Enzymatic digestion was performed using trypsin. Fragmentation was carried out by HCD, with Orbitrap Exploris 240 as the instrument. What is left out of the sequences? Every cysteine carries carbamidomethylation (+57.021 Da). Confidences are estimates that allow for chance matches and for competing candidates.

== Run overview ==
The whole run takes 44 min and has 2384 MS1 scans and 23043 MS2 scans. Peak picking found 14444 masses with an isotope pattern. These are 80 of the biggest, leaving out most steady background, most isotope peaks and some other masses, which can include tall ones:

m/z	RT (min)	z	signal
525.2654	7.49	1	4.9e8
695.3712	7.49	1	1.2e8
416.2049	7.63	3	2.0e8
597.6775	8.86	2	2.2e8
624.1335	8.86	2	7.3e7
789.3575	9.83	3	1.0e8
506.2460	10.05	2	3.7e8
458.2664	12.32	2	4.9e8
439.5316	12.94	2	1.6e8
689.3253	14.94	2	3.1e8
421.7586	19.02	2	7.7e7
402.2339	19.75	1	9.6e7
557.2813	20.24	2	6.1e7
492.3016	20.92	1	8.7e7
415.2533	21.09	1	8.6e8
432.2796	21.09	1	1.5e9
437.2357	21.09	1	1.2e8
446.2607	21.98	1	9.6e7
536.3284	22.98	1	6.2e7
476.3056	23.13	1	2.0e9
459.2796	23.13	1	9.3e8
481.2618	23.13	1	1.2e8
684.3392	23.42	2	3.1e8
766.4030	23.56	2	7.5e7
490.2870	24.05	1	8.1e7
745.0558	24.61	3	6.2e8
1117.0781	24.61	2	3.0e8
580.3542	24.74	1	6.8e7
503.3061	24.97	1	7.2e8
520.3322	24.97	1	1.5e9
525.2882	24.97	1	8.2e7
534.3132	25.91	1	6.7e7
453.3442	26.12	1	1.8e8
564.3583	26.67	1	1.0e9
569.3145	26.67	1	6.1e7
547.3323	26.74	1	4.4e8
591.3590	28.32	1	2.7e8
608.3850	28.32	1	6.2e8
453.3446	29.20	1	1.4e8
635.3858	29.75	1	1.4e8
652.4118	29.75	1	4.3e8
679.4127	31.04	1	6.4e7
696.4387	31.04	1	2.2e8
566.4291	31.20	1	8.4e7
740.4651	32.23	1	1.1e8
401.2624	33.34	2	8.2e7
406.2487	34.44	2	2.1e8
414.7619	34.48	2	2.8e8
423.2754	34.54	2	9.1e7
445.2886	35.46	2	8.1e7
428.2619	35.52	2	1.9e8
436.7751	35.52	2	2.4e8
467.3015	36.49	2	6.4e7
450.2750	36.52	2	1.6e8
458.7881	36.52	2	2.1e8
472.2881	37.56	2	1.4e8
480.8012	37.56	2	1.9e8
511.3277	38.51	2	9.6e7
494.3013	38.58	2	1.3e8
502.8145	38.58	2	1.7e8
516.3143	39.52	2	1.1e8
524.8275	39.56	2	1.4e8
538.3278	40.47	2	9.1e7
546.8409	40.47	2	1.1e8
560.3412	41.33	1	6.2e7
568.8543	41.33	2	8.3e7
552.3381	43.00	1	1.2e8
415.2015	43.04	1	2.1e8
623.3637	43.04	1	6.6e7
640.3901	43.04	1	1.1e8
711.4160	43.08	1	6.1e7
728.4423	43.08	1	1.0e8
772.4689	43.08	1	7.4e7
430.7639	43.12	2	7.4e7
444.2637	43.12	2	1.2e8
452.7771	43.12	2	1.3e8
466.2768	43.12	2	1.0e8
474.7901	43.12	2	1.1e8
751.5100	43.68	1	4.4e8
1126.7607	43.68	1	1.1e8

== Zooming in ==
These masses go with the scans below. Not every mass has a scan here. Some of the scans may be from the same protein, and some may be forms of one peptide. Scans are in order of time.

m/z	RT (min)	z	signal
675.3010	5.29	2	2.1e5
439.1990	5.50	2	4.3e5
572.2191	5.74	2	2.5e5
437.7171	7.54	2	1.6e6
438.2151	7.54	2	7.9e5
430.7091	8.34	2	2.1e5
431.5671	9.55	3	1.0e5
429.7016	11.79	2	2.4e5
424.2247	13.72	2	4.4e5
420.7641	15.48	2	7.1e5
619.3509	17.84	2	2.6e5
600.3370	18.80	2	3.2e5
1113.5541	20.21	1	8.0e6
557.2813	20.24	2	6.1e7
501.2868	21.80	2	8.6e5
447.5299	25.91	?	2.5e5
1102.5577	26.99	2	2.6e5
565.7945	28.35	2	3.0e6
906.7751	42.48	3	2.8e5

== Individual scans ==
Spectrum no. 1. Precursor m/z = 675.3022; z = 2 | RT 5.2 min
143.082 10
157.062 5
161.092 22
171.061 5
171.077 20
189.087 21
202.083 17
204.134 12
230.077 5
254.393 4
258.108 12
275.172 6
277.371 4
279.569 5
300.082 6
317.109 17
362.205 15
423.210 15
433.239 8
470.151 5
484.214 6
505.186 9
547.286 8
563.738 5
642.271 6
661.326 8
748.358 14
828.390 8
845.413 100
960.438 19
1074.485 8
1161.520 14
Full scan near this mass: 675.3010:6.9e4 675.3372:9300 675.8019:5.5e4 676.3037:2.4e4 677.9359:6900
Leading candidate: STSNDPSNNASAGK
Confidence: confident, 99%
Marked peaks:
143.082 10 ?
157.062 5 ?
161.092 22 a2
171.061 5 ?
171.077 20 b2-H2O
189.087 21 b2
202.083 17 internal-SN
204.134 12 y2
230.077 5 internal-ND
254.393 4 ?
258.108 12 b3-H2O
275.172 6 y3
277.371 4 ?
279.569 5 ?
300.082 6 ?
317.109 17 internal-SND
362.205 15 y4
423.210 15 y9 2+
433.239 8 y5
470.151 5 ?
484.214 6 internal-PSNNA
505.186 9 b5
547.286 8 y6
563.738 5 ?
642.271 6 ?
661.326 8 y7
748.358 14 y8
828.390 8 y9-NH3
845.413 100 y9
960.438 19 y10
1074.485 8 y11
1161.520 14 y12

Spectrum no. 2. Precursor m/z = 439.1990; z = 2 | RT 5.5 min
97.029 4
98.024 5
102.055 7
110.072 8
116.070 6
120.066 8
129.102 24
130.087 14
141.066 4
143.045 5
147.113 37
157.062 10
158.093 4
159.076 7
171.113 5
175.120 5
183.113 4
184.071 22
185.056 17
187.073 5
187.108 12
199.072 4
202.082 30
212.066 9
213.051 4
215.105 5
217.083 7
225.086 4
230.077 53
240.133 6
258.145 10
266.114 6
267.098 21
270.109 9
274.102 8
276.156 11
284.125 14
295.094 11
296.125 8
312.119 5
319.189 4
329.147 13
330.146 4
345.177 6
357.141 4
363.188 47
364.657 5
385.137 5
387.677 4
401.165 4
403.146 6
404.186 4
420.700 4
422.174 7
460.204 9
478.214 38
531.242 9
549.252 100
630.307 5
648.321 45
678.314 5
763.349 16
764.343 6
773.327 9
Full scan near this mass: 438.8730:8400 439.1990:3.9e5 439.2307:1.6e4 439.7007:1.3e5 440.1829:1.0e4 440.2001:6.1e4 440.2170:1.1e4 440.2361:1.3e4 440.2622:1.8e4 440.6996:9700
Leading candidate: NDVADSEK
Confidence: confident, 99%
Marked peaks:
97.029 4 ?
98.024 5 ?
102.055 7 imm. E
110.072 8 ?
116.070 6 ?
120.066 8 ?
129.102 24 y1-H2O
130.087 14 y1-NH3
141.066 4 ?
143.045 5 ?
147.113 37 y1
157.062 10 ?
158.093 4 ?
159.076 7 internal-AD-CO
171.113 5 internal-VA
175.120 5 ?
183.113 4 ?
184.071 22 ?
185.056 17 ?
187.073 5 internal-AD
187.108 12 internal-DV-CO
199.072 4 internal-SE-H2O
202.082 30 a2
212.066 9 b2-H2O
213.051 4 b2-NH3
215.105 5 internal-DV
217.083 7 internal-SE
225.086 4 ?
230.077 53 b2
240.133 6 ?
258.145 10 y2-H2O
266.114 6 ?
267.098 21 ?
270.109 9 ?
274.102 8 internal-ADS
276.156 11 y2
284.125 14 ?
295.094 11 ?
296.125 8 ?
312.119 5 b3-NH3
319.189 4 ?
329.147 13 b3
330.146 4 ?
345.177 6 y3-H2O
357.141 4 ?
363.188 47 y3
364.657 5 ?
385.137 5 ?
387.677 4 ?
401.165 4 internal-DVAD
403.146 6 internal-ADSE
404.186 4 ?
420.700 4 ?
422.174 7 ?
460.204 9 y4-H2O
478.214 38 y4
531.242 9 y5-H2O
549.252 100 y5
630.307 5 y6-H2O
648.321 45 y6
678.314 5 ?
763.349 16 y7
764.343 6 ?
773.327 9 ?

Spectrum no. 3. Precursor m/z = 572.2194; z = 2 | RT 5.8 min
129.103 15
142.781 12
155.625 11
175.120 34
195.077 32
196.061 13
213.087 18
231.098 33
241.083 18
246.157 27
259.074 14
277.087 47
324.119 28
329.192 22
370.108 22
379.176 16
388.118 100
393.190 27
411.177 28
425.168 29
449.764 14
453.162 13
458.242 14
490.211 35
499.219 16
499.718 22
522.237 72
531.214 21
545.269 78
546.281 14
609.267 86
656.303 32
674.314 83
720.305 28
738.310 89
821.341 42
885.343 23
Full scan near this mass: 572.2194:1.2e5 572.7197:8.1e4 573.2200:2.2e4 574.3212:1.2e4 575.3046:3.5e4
Leading candidate: EEM(ox)ESEM(ox)AR
Confidence: confident, 99%
Marked peaks:
129.103 15 ?
142.781 12 ?
155.625 11 ?
175.120 34 y1
195.077 32 ?
196.061 13 ?
213.087 18 ?
231.098 33 a2
241.083 18 b2-H2O
246.157 27 y2
259.074 14 internal-EM(ox)-H2O
277.087 47 internal-EM(ox)
324.119 28 ?
329.192 22 y3-CH4SO
370.108 22 ?
379.176 16 ?
388.118 100 b3-H2O
393.190 27 y3
411.177 28 ?
425.168 29 ?
449.764 14 ?
453.162 13 ?
458.242 14 ?
490.211 35 ?
499.219 16 ?
499.718 22 ?
522.237 72 y4
531.214 21 ?
545.269 78 y5-CH4SO
546.281 14 ?
609.267 86 y5
656.303 32 ?
674.314 83 y6-CH4SO
720.305 28 y6-H2O
738.310 89 y6
821.341 42 ?
885.343 23 y7

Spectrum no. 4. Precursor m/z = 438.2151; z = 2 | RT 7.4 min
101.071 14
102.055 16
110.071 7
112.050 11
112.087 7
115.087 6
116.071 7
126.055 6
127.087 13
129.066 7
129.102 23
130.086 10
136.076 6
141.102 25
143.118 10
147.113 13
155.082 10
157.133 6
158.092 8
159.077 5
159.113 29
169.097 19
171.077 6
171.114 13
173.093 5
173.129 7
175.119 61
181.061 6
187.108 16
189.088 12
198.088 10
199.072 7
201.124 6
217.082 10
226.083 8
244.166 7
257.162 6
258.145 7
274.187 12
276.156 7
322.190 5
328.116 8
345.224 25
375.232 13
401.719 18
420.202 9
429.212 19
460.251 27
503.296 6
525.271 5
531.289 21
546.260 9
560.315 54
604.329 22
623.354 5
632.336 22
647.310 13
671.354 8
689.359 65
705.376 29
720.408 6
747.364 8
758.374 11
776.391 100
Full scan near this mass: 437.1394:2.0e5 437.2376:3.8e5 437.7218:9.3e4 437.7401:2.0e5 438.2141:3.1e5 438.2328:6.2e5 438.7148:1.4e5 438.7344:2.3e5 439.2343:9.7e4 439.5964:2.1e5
Leading candidate: QDTADAVR
Confidence: confident, 99%
Marked peaks:
101.071 14 a1
102.055 16 ?
110.071 7 ?
112.050 11 ?
112.087 7 imm. R-NH3
115.087 6 ?
116.071 7 ?
126.055 6 ?
127.087 13 ?
129.066 7 ?
129.102 23 ?
130.086 10 ?
136.076 6 ?
141.102 25 ?
143.118 10 ?
147.113 13 ?
155.082 10 ?
157.133 6 ?
158.092 8 y1-NH3
159.077 5 ?
159.113 29 ?
169.097 19 ?
171.077 6 ?
171.114 13 ?
173.093 5 ?
173.129 7 ?
175.119 61 y1
181.061 6 ?
187.108 16 ?
189.088 12 ?
198.088 10 ?
199.072 7 ?
201.124 6 ?
217.082 10 ?
226.083 8 b2-H2O
244.166 7 ?
257.162 6 y2-NH3
258.145 7 ?
274.187 12 y2
276.156 7 ?
322.190 5 ?
328.116 8 b3-NH3
345.224 25 y3
375.232 13 ?
401.719 18 ?
420.202 9 ?
429.212 19 precursor-H2O 2+
460.251 27 y4
503.296 6 ?
525.271 5 ?
531.289 21 y5
546.260 9 ?
560.315 54 ?
604.329 22 ?
623.354 5 ?
632.336 22 y6
647.310 13 ?
671.354 8 ?
689.359 65 ?
705.376 29 ?
720.408 6 ?
747.364 8 y7
758.374 11 ?
776.391 100 ?
Probably mixed in: VSEGQTVR [z=2] - 187.108 b2, 375.232 y3, 503.296 y4, 560.315 y5, 689.359 y6, 776.391 y7

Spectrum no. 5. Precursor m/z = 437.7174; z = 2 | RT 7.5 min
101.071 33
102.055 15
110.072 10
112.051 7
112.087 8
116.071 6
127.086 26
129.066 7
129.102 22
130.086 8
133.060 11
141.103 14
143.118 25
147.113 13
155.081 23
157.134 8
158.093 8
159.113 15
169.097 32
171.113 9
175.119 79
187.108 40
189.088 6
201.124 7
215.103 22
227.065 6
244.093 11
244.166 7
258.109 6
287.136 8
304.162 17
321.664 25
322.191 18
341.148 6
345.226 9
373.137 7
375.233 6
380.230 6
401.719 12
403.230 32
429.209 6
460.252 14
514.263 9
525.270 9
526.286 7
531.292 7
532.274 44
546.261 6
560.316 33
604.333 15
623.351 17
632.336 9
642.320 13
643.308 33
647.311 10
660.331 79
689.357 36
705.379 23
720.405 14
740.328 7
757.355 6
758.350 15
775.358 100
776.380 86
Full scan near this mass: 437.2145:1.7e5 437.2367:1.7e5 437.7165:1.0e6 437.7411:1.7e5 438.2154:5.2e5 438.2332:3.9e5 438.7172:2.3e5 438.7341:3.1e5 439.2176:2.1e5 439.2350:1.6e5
Leading candidate: VDQEVER
Confidence: confident, 99%
Marked peaks:
101.071 33 imm. Q
102.055 15 imm. E
110.072 10 ?
112.051 7 ?
112.087 8 imm. R-NH3
116.071 6 ?
127.086 26 ?
129.066 7 ?
129.102 22 ?
130.086 8 ?
133.060 11 ?
141.103 14 ?
143.118 25 ?
147.113 13 ?
155.081 23 ?
157.134 8 ?
158.093 8 y1-NH3
159.113 15 ?
169.097 32 ?
171.113 9 ?
175.119 79 y1
187.108 40 a2
189.088 6 ?
201.124 7 ?
215.103 22 b2
227.065 6 ?
244.093 11 ?
244.166 7 ?
258.109 6 internal-QE
287.136 8 y2-NH3
304.162 17 y2
321.664 25 y5-H2O 2+
322.191 18 ?
341.148 6 ?
345.226 9 ?
373.137 7 internal-DQE
375.233 6 ?
380.230 6 ?
401.719 12 ?
403.230 32 y3
429.209 6 ?
460.252 14 ?
514.263 9 y4-H2O
525.270 9 ?
526.286 7 ?
531.292 7 ?
532.274 44 y4
546.261 6 ?
560.316 33 ?
604.333 15 ?
623.351 17 ?
632.336 9 ?
642.320 13 y5-H2O
643.308 33 y5-NH3
647.311 10 ?
660.331 79 y5
689.357 36 ?
705.379 23 ?
720.405 14 ?
740.328 7 ?
757.355 6 y6-H2O
758.350 15 ?
775.358 100 y6
776.380 86 ?
Probably mixed in: QDTADAVR [z=2] - 244.093 b2, 345.226 y3, 460.252 y4, 531.292 y5, 632.336 y6

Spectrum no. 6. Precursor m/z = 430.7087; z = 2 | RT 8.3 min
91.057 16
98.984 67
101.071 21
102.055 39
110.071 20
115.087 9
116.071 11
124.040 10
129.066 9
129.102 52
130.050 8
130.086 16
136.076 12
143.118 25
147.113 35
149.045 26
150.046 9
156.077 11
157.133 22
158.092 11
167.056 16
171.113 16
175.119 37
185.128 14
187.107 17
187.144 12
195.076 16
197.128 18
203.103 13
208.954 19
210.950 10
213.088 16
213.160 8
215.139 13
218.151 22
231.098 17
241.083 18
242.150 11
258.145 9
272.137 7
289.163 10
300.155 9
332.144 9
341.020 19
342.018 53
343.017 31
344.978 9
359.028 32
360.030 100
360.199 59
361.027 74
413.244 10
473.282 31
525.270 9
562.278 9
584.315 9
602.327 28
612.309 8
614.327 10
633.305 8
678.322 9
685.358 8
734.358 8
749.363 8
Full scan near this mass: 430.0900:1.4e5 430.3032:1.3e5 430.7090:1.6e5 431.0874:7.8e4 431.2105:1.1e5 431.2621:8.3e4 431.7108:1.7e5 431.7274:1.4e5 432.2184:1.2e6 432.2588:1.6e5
Leading candidate: EEEIANR
Confidence: confident, 99%
Marked peaks:
91.057 16 ?
98.984 67 ?
101.071 21 ?
102.055 39 a1
110.071 20 ?
115.087 9 ?
116.071 11 ?
124.040 10 ?
129.066 9 ?
129.102 52 ?
130.050 8 ?
130.086 16 ?
136.076 12 ?
143.118 25 ?
147.113 35 ?
149.045 26 ?
150.046 9 ?
156.077 11 ?
157.133 22 ?
158.092 11 y1-NH3
167.056 16 ?
171.113 16 ?
175.119 37 y1
185.128 14 ?
187.107 17 ?
187.144 12 ?
195.076 16 ?
197.128 18 ?
203.103 13 ?
208.954 19 ?
210.950 10 ?
213.088 16 ?
213.160 8 ?
215.139 13 ?
218.151 22 ?
231.098 17 a2
241.083 18 b2-H2O
242.150 11 ?
258.145 9 ?
272.137 7 y2-NH3
289.163 10 y2
300.155 9 ?
332.144 9 ?
341.020 19 ?
342.018 53 ?
343.017 31 ?
344.978 9 ?
359.028 32 ?
360.030 100 ?
360.199 59 y3
361.027 74 ?
413.244 10 ?
473.282 31 y4
525.270 9 ?
562.278 9 ?
584.315 9 y5-H2O
602.327 28 y5
612.309 8 ?
614.327 10 ?
633.305 8 ?
678.322 9 ?
685.358 8 ?
734.358 8 ?
749.363 8 ?

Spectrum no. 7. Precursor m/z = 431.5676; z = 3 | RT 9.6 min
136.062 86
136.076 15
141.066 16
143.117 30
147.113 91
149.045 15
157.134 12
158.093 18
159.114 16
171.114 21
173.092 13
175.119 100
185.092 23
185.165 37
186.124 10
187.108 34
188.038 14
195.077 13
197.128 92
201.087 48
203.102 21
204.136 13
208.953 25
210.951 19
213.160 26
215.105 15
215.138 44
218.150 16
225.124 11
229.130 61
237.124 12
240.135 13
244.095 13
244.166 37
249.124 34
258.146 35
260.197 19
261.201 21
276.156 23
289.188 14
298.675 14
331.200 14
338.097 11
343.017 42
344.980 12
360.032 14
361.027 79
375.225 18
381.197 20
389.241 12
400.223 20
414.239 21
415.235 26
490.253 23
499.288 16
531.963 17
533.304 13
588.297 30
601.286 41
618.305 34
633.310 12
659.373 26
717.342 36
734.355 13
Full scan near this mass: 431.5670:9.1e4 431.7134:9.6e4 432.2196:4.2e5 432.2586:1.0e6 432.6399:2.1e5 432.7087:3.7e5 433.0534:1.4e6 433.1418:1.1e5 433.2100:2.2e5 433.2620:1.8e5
Leading candidate: KEEAPAAPPAPSK
Confidence: fairly confident, 90%
Marked peaks:
136.062 86 ?
136.076 15 ?
141.066 16 ?
143.117 30 ?
147.113 91 y1
149.045 15 ?
157.134 12 ?
158.093 18 ?
159.114 16 ?
171.114 21 ?
173.092 13 ?
175.119 100 ?
185.092 23 b3-H2O 2+
185.165 37 ?
186.124 10 ?
187.108 34 ?
188.038 14 ?
195.077 13 ?
197.128 92 ?
201.087 48 ?
203.102 21 ?
204.136 13 ?
208.953 25 ?
210.951 19 ?
213.160 26 ?
215.105 15 ?
215.138 44 ?
218.150 16 ?
225.124 11 ?
229.130 61 ?
237.124 12 ?
240.135 13 b2-H2O
244.095 13 ?
244.166 37 ?
249.124 34 ?
258.146 35 b2
260.197 19 ?
261.201 21 ?
276.156 23 ?
289.188 14 ?
298.675 14 y6 2+
331.200 14 y3
338.097 11 ?
343.017 42 ?
344.980 12 ?
360.032 14 ?
361.027 79 ?
375.225 18 ?
381.197 20 ?
389.241 12 ?
400.223 20 ?
414.239 21 ?
415.235 26 ?
490.253 23 ?
499.288 16 y5
531.963 17 ?
533.304 13 ?
588.297 30 ?
601.286 41 ?
618.305 34 ?
633.310 12 ?
659.373 26 ?
717.342 36 ?
734.355 13 ?

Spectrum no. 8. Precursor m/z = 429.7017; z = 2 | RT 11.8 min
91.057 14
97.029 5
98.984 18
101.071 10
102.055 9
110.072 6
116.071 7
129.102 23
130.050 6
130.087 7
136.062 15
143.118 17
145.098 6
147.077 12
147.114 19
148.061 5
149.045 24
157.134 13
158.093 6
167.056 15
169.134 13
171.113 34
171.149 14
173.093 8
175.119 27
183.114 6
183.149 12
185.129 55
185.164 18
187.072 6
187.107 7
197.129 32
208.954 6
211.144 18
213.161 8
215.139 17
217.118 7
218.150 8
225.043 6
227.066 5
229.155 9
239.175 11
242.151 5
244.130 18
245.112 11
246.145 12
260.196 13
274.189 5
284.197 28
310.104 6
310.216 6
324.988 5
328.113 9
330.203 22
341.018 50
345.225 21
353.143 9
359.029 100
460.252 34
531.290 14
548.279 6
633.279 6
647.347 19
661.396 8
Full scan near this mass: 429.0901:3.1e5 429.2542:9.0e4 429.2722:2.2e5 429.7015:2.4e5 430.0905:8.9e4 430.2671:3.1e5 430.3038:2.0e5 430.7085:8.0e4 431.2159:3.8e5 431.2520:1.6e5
Relative to scan 4, this peptide measures about 17.03 Da lighter. Shared peaks include that scan's y1, y2, y3, y4 and y5.
Leading candidate: (pyro)-QDTADAVR
Confidence: fairly confident, 90%
Marked peaks:
91.057 14 ?
97.029 5 ?
98.984 18 ?
101.071 10 imm. Q
102.055 9 ?
110.072 6 ?
116.071 7 ?
129.102 23 ?
130.050 6 ?
130.087 7 ?
136.062 15 ?
143.118 17 ?
145.098 6 ?
147.077 12 ?
147.114 19 ?
148.061 5 ?
149.045 24 ?
157.134 13 ?
158.093 6 y1-NH3
167.056 15 ?
169.134 13 ?
171.113 34 ?
171.149 14 ?
173.093 8 ?
175.119 27 y1
183.114 6 ?
183.149 12 ?
185.129 55 ?
185.164 18 ?
187.072 6 ?
187.107 7 ?
197.129 32 ?
208.954 6 ?
211.144 18 ?
213.161 8 ?
215.139 17 ?
217.118 7 ?
218.150 8 ?
225.043 6 ?
227.066 5 b2
229.155 9 ?
239.175 11 ?
242.151 5 ?
244.130 18 ?
245.112 11 ?
246.145 12 ?
260.196 13 ?
274.189 5 y2
284.197 28 ?
310.104 6 b3-H2O
310.216 6 ?
324.988 5 ?
328.113 9 b3
330.203 22 ?
341.018 50 ?
345.225 21 y3
353.143 9 ?
359.029 100 ?
460.252 34 y4
531.290 14 y5
548.279 6 ?
633.279 6 ?
647.347 19 ?
661.396 8 ?

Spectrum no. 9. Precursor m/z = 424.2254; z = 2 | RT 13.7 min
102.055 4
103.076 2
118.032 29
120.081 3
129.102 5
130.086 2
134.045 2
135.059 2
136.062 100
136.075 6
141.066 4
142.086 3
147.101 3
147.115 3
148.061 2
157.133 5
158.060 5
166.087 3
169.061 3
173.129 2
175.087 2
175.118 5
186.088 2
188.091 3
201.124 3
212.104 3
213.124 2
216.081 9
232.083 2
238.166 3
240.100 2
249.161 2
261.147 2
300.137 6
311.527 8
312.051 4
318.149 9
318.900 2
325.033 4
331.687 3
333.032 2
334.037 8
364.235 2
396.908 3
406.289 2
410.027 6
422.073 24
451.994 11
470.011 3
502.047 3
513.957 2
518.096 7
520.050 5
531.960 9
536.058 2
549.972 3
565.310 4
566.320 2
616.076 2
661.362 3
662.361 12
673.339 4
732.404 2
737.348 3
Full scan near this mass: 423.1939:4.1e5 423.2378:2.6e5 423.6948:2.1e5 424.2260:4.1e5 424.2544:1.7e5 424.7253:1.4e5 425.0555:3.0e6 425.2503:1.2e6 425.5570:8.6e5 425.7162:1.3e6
Leading candidate: ANPNYLR
Confidence: leaning, 80%
Other possibilities: anything else [doubtful, 20%]
Marked peaks:
102.055 4 ?
103.076 2 ?
118.032 29 ?
120.081 3 ?
129.102 5 ?
130.086 2 ?
134.045 2 ?
135.059 2 ?
136.062 100 ?
136.075 6 imm. Y
141.066 4 ?
142.086 3 ?
147.101 3 ?
147.115 3 ?
148.061 2 ?
157.133 5 ?
158.060 5 ?
166.087 3 ?
169.061 3 b2-NH3
173.129 2 ?
175.087 2 ?
175.118 5 y1
186.088 2 b2
188.091 3 ?
201.124 3 ?
212.104 3 ?
213.124 2 ?
216.081 9 ?
232.083 2 ?
238.166 3 ?
240.100 2 ?
249.161 2 ?
261.147 2 ?
300.137 6 ?
311.527 8 ?
312.051 4 ?
318.149 9 ?
318.900 2 ?
325.033 4 ?
331.687 3 y5 2+
333.032 2 ?
334.037 8 ?
364.235 2 ?
396.908 3 ?
406.289 2 ?
410.027 6 ?
422.073 24 ?
451.994 11 ?
470.011 3 ?
502.047 3 ?
513.957 2 ?
518.096 7 ?
520.050 5 ?
531.960 9 ?
536.058 2 ?
549.972 3 ?
565.310 4 y4
566.320 2 ?
616.076 2 ?
661.362 3 ?
662.361 12 y5
673.339 4 b6
732.404 2 ?
737.348 3 ?

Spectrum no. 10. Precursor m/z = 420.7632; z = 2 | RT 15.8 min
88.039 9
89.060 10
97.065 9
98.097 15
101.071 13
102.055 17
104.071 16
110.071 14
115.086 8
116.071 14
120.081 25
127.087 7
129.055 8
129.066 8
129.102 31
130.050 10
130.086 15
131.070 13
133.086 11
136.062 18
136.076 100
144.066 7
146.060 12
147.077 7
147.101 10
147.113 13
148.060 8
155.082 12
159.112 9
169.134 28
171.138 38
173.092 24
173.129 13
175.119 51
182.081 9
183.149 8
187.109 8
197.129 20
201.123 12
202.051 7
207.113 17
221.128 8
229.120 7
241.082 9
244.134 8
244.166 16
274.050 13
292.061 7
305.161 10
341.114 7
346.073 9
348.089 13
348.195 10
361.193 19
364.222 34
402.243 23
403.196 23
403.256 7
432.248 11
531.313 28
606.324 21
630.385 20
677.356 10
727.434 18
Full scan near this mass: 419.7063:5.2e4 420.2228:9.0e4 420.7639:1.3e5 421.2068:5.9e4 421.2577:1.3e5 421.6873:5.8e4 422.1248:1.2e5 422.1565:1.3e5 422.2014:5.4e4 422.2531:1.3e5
Leading candidate: IPVVTSPK
Confidence: confident, 99%
Marked peaks:
88.039 9 ?
89.060 10 ?
97.065 9 ?
98.097 15 ?
101.071 13 ?
102.055 17 ?
104.071 16 ?
110.071 14 ?
115.086 8 ?
116.071 14 ?
120.081 25 ?
127.087 7 ?
129.055 8 ?
129.066 8 ?
129.102 31 y1-H2O
130.050 10 ?
130.086 15 y1-NH3
131.070 13 ?
133.086 11 ?
136.062 18 ?
136.076 100 ?
144.066 7 ?
146.060 12 ?
147.077 7 ?
147.101 10 ?
147.113 13 y1
148.060 8 ?
155.082 12 ?
159.112 9 ?
169.134 28 ?
171.138 38 ?
173.092 24 ?
173.129 13 ?
175.119 51 ?
182.081 9 ?
183.149 8 a2
187.109 8 ?
197.129 20 ?
201.123 12 ?
202.051 7 ?
207.113 17 ?
221.128 8 ?
229.120 7 ?
241.082 9 ?
244.134 8 ?
244.166 16 y2
274.050 13 ?
292.061 7 ?
305.161 10 ?
341.114 7 ?
346.073 9 ?
348.089 13 ?
348.195 10 ?
361.193 19 ?
364.222 34 y7 2+
402.243 23 ?
403.196 23 ?
403.256 7 ?
432.248 11 y4
531.313 28 y5
606.324 21 ?
630.385 20 y6
677.356 10 ?
727.434 18 y7

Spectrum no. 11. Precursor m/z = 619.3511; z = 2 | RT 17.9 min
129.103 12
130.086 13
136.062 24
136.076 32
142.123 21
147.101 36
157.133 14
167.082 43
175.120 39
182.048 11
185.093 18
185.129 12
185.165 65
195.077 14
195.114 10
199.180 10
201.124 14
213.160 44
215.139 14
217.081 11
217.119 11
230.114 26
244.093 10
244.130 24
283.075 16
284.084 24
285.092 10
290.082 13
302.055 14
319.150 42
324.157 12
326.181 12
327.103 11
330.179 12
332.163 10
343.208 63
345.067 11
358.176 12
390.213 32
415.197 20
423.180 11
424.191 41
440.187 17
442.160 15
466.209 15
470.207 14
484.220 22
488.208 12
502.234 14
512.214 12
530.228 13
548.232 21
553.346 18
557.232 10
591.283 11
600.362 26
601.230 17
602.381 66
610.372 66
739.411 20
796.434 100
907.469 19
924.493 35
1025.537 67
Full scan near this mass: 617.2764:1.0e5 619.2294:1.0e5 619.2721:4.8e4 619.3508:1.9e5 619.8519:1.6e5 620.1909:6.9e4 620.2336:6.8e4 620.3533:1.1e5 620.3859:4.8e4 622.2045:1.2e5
Leading candidate: VLTQGEGPIPAR
Confidence: confident, 99%
Marked peaks:
129.103 12 ?
130.086 13 ?
136.062 24 ?
136.076 32 ?
142.123 21 ?
147.101 36 ?
157.133 14 ?
167.082 43 ?
175.120 39 y1
182.048 11 ?
185.093 18 ?
185.129 12 ?
185.165 65 a2
195.077 14 ?
195.114 10 ?
199.180 10 ?
201.124 14 ?
213.160 44 b2
215.139 14 ?
217.081 11 ?
217.119 11 ?
230.114 26 ?
244.093 10 internal-GEG
244.130 24 ?
283.075 16 ?
284.084 24 ?
285.092 10 ?
290.082 13 ?
302.055 14 ?
319.150 42 ?
324.157 12 ?
326.181 12 y3-NH3
327.103 11 ?
330.179 12 ?
332.163 10 ?
343.208 63 y3
345.067 11 ?
358.176 12 ?
390.213 32 ?
415.197 20 ?
423.180 11 ?
424.191 41 ?
440.187 17 ?
442.160 15 ?
466.209 15 ?
470.207 14 ?
484.220 22 ?
488.208 12 ?
502.234 14 ?
512.214 12 ?
530.228 13 ?
548.232 21 ?
553.346 18 y5
557.232 10 ?
591.283 11 ?
600.362 26 ?
601.230 17 ?
602.381 66 ?
610.372 66 y6
739.411 20 y7
796.434 100 y8
907.469 19 y9-NH3
924.493 35 y9
1025.537 67 y10

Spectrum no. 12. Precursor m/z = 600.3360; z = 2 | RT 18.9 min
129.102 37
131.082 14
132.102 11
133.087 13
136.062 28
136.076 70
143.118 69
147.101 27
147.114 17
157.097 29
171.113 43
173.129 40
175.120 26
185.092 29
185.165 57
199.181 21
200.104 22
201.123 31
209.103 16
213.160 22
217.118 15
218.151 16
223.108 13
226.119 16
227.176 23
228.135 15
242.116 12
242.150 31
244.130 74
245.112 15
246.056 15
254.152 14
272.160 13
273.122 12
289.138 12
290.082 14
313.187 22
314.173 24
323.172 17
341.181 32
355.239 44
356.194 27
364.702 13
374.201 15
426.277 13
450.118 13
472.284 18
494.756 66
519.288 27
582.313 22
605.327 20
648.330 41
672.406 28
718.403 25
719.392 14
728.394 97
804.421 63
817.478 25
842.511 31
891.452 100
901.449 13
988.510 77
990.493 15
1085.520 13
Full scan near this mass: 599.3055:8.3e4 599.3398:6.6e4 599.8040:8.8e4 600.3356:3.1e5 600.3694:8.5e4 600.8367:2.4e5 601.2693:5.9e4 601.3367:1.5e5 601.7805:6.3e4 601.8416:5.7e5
Leading candidate: AVTSLPADVQAK
Confidence: fairly confident, 90%
Marked peaks:
129.102 37 y1-H2O
131.082 14 ?
132.102 11 ?
133.087 13 ?
136.062 28 ?
136.076 70 ?
143.118 69 a2
147.101 27 ?
147.114 17 y1
157.097 29 ?
171.113 43 b2
173.129 40 ?
175.120 26 ?
185.092 29 ?
185.165 57 ?
199.181 21 ?
200.104 22 ?
201.123 31 y2-NH3
209.103 16 ?
213.160 22 ?
217.118 15 ?
218.151 16 y2
223.108 13 ?
226.119 16 ?
227.176 23 ?
228.135 15 ?
242.116 12 ?
242.150 31 ?
244.130 74 ?
245.112 15 ?
246.056 15 ?
254.152 14 b3-H2O
272.160 13 b3
273.122 12 ?
289.138 12 ?
290.082 14 ?
313.187 22 ?
314.173 24 ?
323.172 17 ?
341.181 32 b4-H2O
355.239 44 ?
356.194 27 y7-NH3 2+
364.702 13 y7 2+
374.201 15 ?
426.277 13 ?
450.118 13 ?
472.284 18 b5
494.756 66 ?
519.288 27 ?
582.313 22 ?
605.327 20 ?
648.330 41 ?
672.406 28 ?
718.403 25 ?
719.392 14 ?
728.394 97 y7
804.421 63 ?
817.478 25 ?
842.511 31 ?
891.452 100 ?
901.449 13 ?
988.510 77 ?
990.493 15 ?
1085.520 13 ?
Probably mixed in: VLPSGVESSVAR [z=2] - 175.120 y1, 213.160 b2, 519.288 y5, 648.330 y6, 804.421 y8, 891.452 y9, 988.510 y10

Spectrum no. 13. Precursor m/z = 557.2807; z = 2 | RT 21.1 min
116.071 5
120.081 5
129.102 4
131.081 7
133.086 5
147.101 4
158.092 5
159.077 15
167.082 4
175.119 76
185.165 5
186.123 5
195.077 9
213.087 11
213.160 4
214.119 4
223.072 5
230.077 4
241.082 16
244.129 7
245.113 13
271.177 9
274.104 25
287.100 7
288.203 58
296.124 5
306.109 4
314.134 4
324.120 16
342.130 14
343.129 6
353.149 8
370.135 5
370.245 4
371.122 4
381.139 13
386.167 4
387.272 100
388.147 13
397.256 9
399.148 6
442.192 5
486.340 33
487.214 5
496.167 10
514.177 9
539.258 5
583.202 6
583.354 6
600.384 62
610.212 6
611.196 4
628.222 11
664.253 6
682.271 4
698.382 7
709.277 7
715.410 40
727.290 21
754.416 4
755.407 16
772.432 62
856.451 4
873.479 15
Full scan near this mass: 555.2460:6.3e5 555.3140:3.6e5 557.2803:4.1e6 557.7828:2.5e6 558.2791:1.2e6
Leading candidate: (pyro)-QETGDNVVIR
Confidence: confident, 99%
Marked peaks:
116.071 5 ?
120.081 5 ?
129.102 4 ?
131.081 7 internal-TG-CO
133.086 5 ?
147.101 4 ?
158.092 5 y1-NH3
159.077 15 internal-TG
167.082 4 ?
175.119 76 y1
185.165 5 internal-VI-CO
186.123 5 internal-NV-CO
195.077 9 ?
213.087 11 a2
213.160 4 internal-VI
214.119 4 internal-NV
223.072 5 b2-H2O
230.077 4 internal-DN
241.082 16 b2
244.129 7 ?
245.113 13 ?
271.177 9 y2-NH3
274.104 25 internal-TGD
287.100 7 internal-GDN
288.203 58 y2
296.124 5 ?
306.109 4 ?
314.134 4 a3
324.120 16 b3-H2O
342.130 14 b3
343.129 6 ?
353.149 8 ?
370.135 5 ?
370.245 4 y3-NH3
371.122 4 ?
381.139 13 b4-H2O
386.167 4 internal-GDNV
387.272 100 y3
388.147 13 internal-TGDN
397.256 9 ?
399.148 6 b4
442.192 5 ?
486.340 33 y4
487.214 5 ?
496.167 10 b5-H2O
514.177 9 b5
539.258 5 ?
583.202 6 ?
583.354 6 y5-NH3
600.384 62 y5
610.212 6 b6-H2O
611.196 4 b6-NH3
628.222 11 b6
664.253 6 ?
682.271 4 ?
698.382 7 y6-NH3
709.277 7 b7-H2O
715.410 40 y6
727.290 21 b7
754.416 4 y7-H2O
755.407 16 y7-NH3
772.432 62 y7
856.451 4 y8-NH3
873.479 15 y8

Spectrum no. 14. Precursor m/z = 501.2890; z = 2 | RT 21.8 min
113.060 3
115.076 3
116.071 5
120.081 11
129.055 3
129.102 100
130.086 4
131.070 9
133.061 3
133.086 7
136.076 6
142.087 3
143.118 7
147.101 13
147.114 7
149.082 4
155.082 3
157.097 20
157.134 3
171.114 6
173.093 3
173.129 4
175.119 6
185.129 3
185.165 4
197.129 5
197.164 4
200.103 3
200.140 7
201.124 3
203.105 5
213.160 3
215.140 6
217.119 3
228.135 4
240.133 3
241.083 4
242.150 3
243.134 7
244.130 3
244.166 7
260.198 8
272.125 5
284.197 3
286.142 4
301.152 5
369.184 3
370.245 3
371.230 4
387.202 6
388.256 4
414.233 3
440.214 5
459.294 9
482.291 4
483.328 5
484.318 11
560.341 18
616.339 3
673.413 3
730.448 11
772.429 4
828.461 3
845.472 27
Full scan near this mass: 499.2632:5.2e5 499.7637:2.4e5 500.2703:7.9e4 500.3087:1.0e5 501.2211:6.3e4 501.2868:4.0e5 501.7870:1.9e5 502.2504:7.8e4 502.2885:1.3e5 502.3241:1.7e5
Leading candidate: GVDGLTAQLK
Confidence: fairly confident, 90%
Marked peaks:
113.060 3 ?
115.076 3 ?
116.071 5 ?
120.081 11 ?
129.055 3 ?
129.102 100 a2
130.086 4 y1-NH3
131.070 9 ?
133.061 3 ?
133.086 7 ?
136.076 6 ?
142.087 3 ?
143.118 7 internal-GL-CO
147.101 13 ?
147.114 7 y1
149.082 4 ?
155.082 3 internal-TA-H2O
157.097 20 b2
157.134 3 ?
171.114 6 internal-GL
173.093 3 internal-TA
173.129 4 ?
175.119 6 ?
185.129 3 ?
185.165 4 ?
197.129 5 internal-LT-H2O
197.164 4 ?
200.103 3 internal-AQ
200.140 7 ?
201.124 3 ?
203.105 5 ?
213.160 3 ?
215.140 6 internal-LT
217.119 3 ?
228.135 4 ?
240.133 3 ?
241.083 4 ?
242.150 3 internal-QL
243.134 7 ?
244.130 3 a3
244.166 7 ?
260.198 8 y2
272.125 5 b3
284.197 3 ?
286.142 4 internal-DGL
301.152 5 internal-TAQ
369.184 3 ?
370.245 3 y3-H2O
371.230 4 y3-NH3
387.202 6 ?
388.256 4 y3
414.233 3 y8-H2O 2+
440.214 5 ?
459.294 9 y4
482.291 4 ?
483.328 5 ?
484.318 11 ?
560.341 18 y5
616.339 3 ?
673.413 3 ?
730.448 11 y7
772.429 4 ?
828.461 3 ?
845.472 27 y8

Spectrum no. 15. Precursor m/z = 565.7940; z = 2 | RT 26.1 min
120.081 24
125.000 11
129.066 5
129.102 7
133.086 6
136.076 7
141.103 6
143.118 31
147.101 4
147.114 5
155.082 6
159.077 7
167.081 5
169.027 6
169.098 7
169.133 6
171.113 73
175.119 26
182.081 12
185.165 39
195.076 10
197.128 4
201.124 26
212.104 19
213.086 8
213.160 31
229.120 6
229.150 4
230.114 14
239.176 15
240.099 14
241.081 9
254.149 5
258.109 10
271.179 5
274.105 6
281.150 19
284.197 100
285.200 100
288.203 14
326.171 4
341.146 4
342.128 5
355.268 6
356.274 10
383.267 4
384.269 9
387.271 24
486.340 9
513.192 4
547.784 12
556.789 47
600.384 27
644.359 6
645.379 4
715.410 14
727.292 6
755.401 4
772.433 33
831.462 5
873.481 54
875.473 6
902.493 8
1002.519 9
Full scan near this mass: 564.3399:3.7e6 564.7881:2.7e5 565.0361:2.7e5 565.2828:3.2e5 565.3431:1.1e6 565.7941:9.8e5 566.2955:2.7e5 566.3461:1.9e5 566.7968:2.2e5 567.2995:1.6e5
Relative to scan 13, the neutral mass is about 17.03 Da heavier. Shared peaks include scan 13's y1, y2, y3, y4, y5, y6, y7 and y8. Moved by the same mass: scan 13's b2 to 258.109.
Leading candidate: QETGDNVVIR
Confidence: confident, 99%
Marked peaks:
120.081 24 ?
125.000 11 ?
129.066 5 ?
129.102 7 ?
133.086 6 ?
136.076 7 ?
141.103 6 ?
143.118 31 ?
147.101 4 ?
147.114 5 ?
155.082 6 ?
159.077 7 ?
167.081 5 ?
169.027 6 ?
169.098 7 ?
169.133 6 ?
171.113 73 ?
175.119 26 y1
182.081 12 ?
185.165 39 ?
195.076 10 ?
197.128 4 ?
201.124 26 ?
212.104 19 ?
213.086 8 ?
213.160 31 ?
229.120 6 ?
229.150 4 ?
230.114 14 a2
239.176 15 ?
240.099 14 b2-H2O
241.081 9 b2-NH3
254.149 5 ?
258.109 10 b2
271.179 5 y2-NH3
274.105 6 internal-TGD
281.150 19 ?
284.197 100 ?
285.200 100 ?
288.203 14 y2
326.171 4 ?
341.146 4 b3-H2O
342.128 5 b3-NH3
355.268 6 ?
356.274 10 ?
383.267 4 ?
384.269 9 ?
387.271 24 y3
486.340 9 y4
513.192 4 b5-H2O
547.784 12 ?
556.789 47 precursor-H2O 2+
600.384 27 y5
644.359 6 ?
645.379 4 ?
715.410 14 y6
727.292 6 b7-NH3
755.401 4 y7-NH3
772.433 33 y7
831.462 5 ?
873.481 54 y8
875.473 6 ?
902.493 8 ?
1002.519 9 y9

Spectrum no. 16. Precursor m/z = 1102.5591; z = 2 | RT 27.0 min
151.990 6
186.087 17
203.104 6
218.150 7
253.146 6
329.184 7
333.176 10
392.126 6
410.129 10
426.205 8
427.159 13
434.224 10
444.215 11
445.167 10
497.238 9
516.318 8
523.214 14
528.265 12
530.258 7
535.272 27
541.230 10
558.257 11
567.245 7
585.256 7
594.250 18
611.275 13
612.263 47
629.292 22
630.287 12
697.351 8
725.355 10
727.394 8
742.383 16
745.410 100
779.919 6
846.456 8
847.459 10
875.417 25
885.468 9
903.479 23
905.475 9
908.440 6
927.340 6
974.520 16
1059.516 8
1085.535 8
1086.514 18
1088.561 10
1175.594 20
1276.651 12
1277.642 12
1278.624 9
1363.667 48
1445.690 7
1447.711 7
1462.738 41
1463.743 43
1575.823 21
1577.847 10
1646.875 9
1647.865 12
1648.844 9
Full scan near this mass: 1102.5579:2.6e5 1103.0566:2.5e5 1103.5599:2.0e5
Leading candidate: NADGSLAIVSTSNAGTPLTTDAK
Confidence: confident, 99%
Marked peaks:
151.990 6 ?
186.087 17 b2
203.104 6 internal-TT
218.150 7 y2
253.146 6 ?
329.184 7 internal-GSLA
333.176 10 y3
392.126 6 ?
410.129 10 ?
426.205 8 ?
427.159 13 b5-H2O
434.224 10 y4
444.215 11 ?
445.167 10 b5
497.238 9 ?
516.318 8 ?
523.214 14 ?
528.265 12 internal-PLTTD
530.258 7 a6
535.272 27 y5
541.230 10 b6-NH3
558.257 11 b6
567.245 7 ?
585.256 7 ?
594.250 18 ?
611.275 13 b7-H2O
612.263 47 b7-NH3
629.292 22 b7
630.287 12 ?
697.351 8 ?
725.355 10 b8-NH3
727.394 8 y7-H2O
742.383 16 b8
745.410 100 y7
779.919 6 ?
846.456 8 y8
847.459 10 ?
875.417 25 ?
885.468 9 y9-H2O
903.479 23 y9
905.475 9 ?
908.440 6 ?
927.340 6 ?
974.520 16 y10
1059.516 8 ?
1085.535 8 ?
1086.514 18 ?
1088.561 10 y11
1175.594 20 y12
1276.651 12 y13
1277.642 12 ?
1278.624 9 ?
1363.667 48 y14
1445.690 7 ?
1447.711 7 ?
1462.738 41 y15
1463.743 43 y15 13C
1575.823 21 y16
1577.847 10 ?
1646.875 9 y17
1647.865 12 y17 13C
1648.844 9 ?

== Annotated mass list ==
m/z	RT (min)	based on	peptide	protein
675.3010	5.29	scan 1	STSNDPSNNASAGK	-
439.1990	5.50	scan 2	NDVADSEK	-
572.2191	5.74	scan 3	EEM(ox)ESEM(ox)AR	-
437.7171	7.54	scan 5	VDQEVER	ptsI
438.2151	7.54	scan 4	QDTADAVR	-
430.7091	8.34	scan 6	EEEIANR	-
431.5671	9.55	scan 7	KEEAPAAPPAPSK	-
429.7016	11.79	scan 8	(pyro)-QDTADAVR	-
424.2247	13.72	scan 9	ANPNYLR (uncertain)	-
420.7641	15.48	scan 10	IPVVTSPK	-
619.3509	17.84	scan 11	VLTQGEGPIPAR	-
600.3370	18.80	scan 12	AVTSLPADVQAK	-
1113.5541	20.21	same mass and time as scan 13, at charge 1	(pyro)-QETGDNVVIR	-
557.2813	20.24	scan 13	(pyro)-QETGDNVVIR	-
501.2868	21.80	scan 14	GVDGLTAQLK	-
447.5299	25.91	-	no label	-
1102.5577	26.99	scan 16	NADGSLAIVSTSNAGTPLTTDAK	-
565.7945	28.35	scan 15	QETGDNVVIR	-
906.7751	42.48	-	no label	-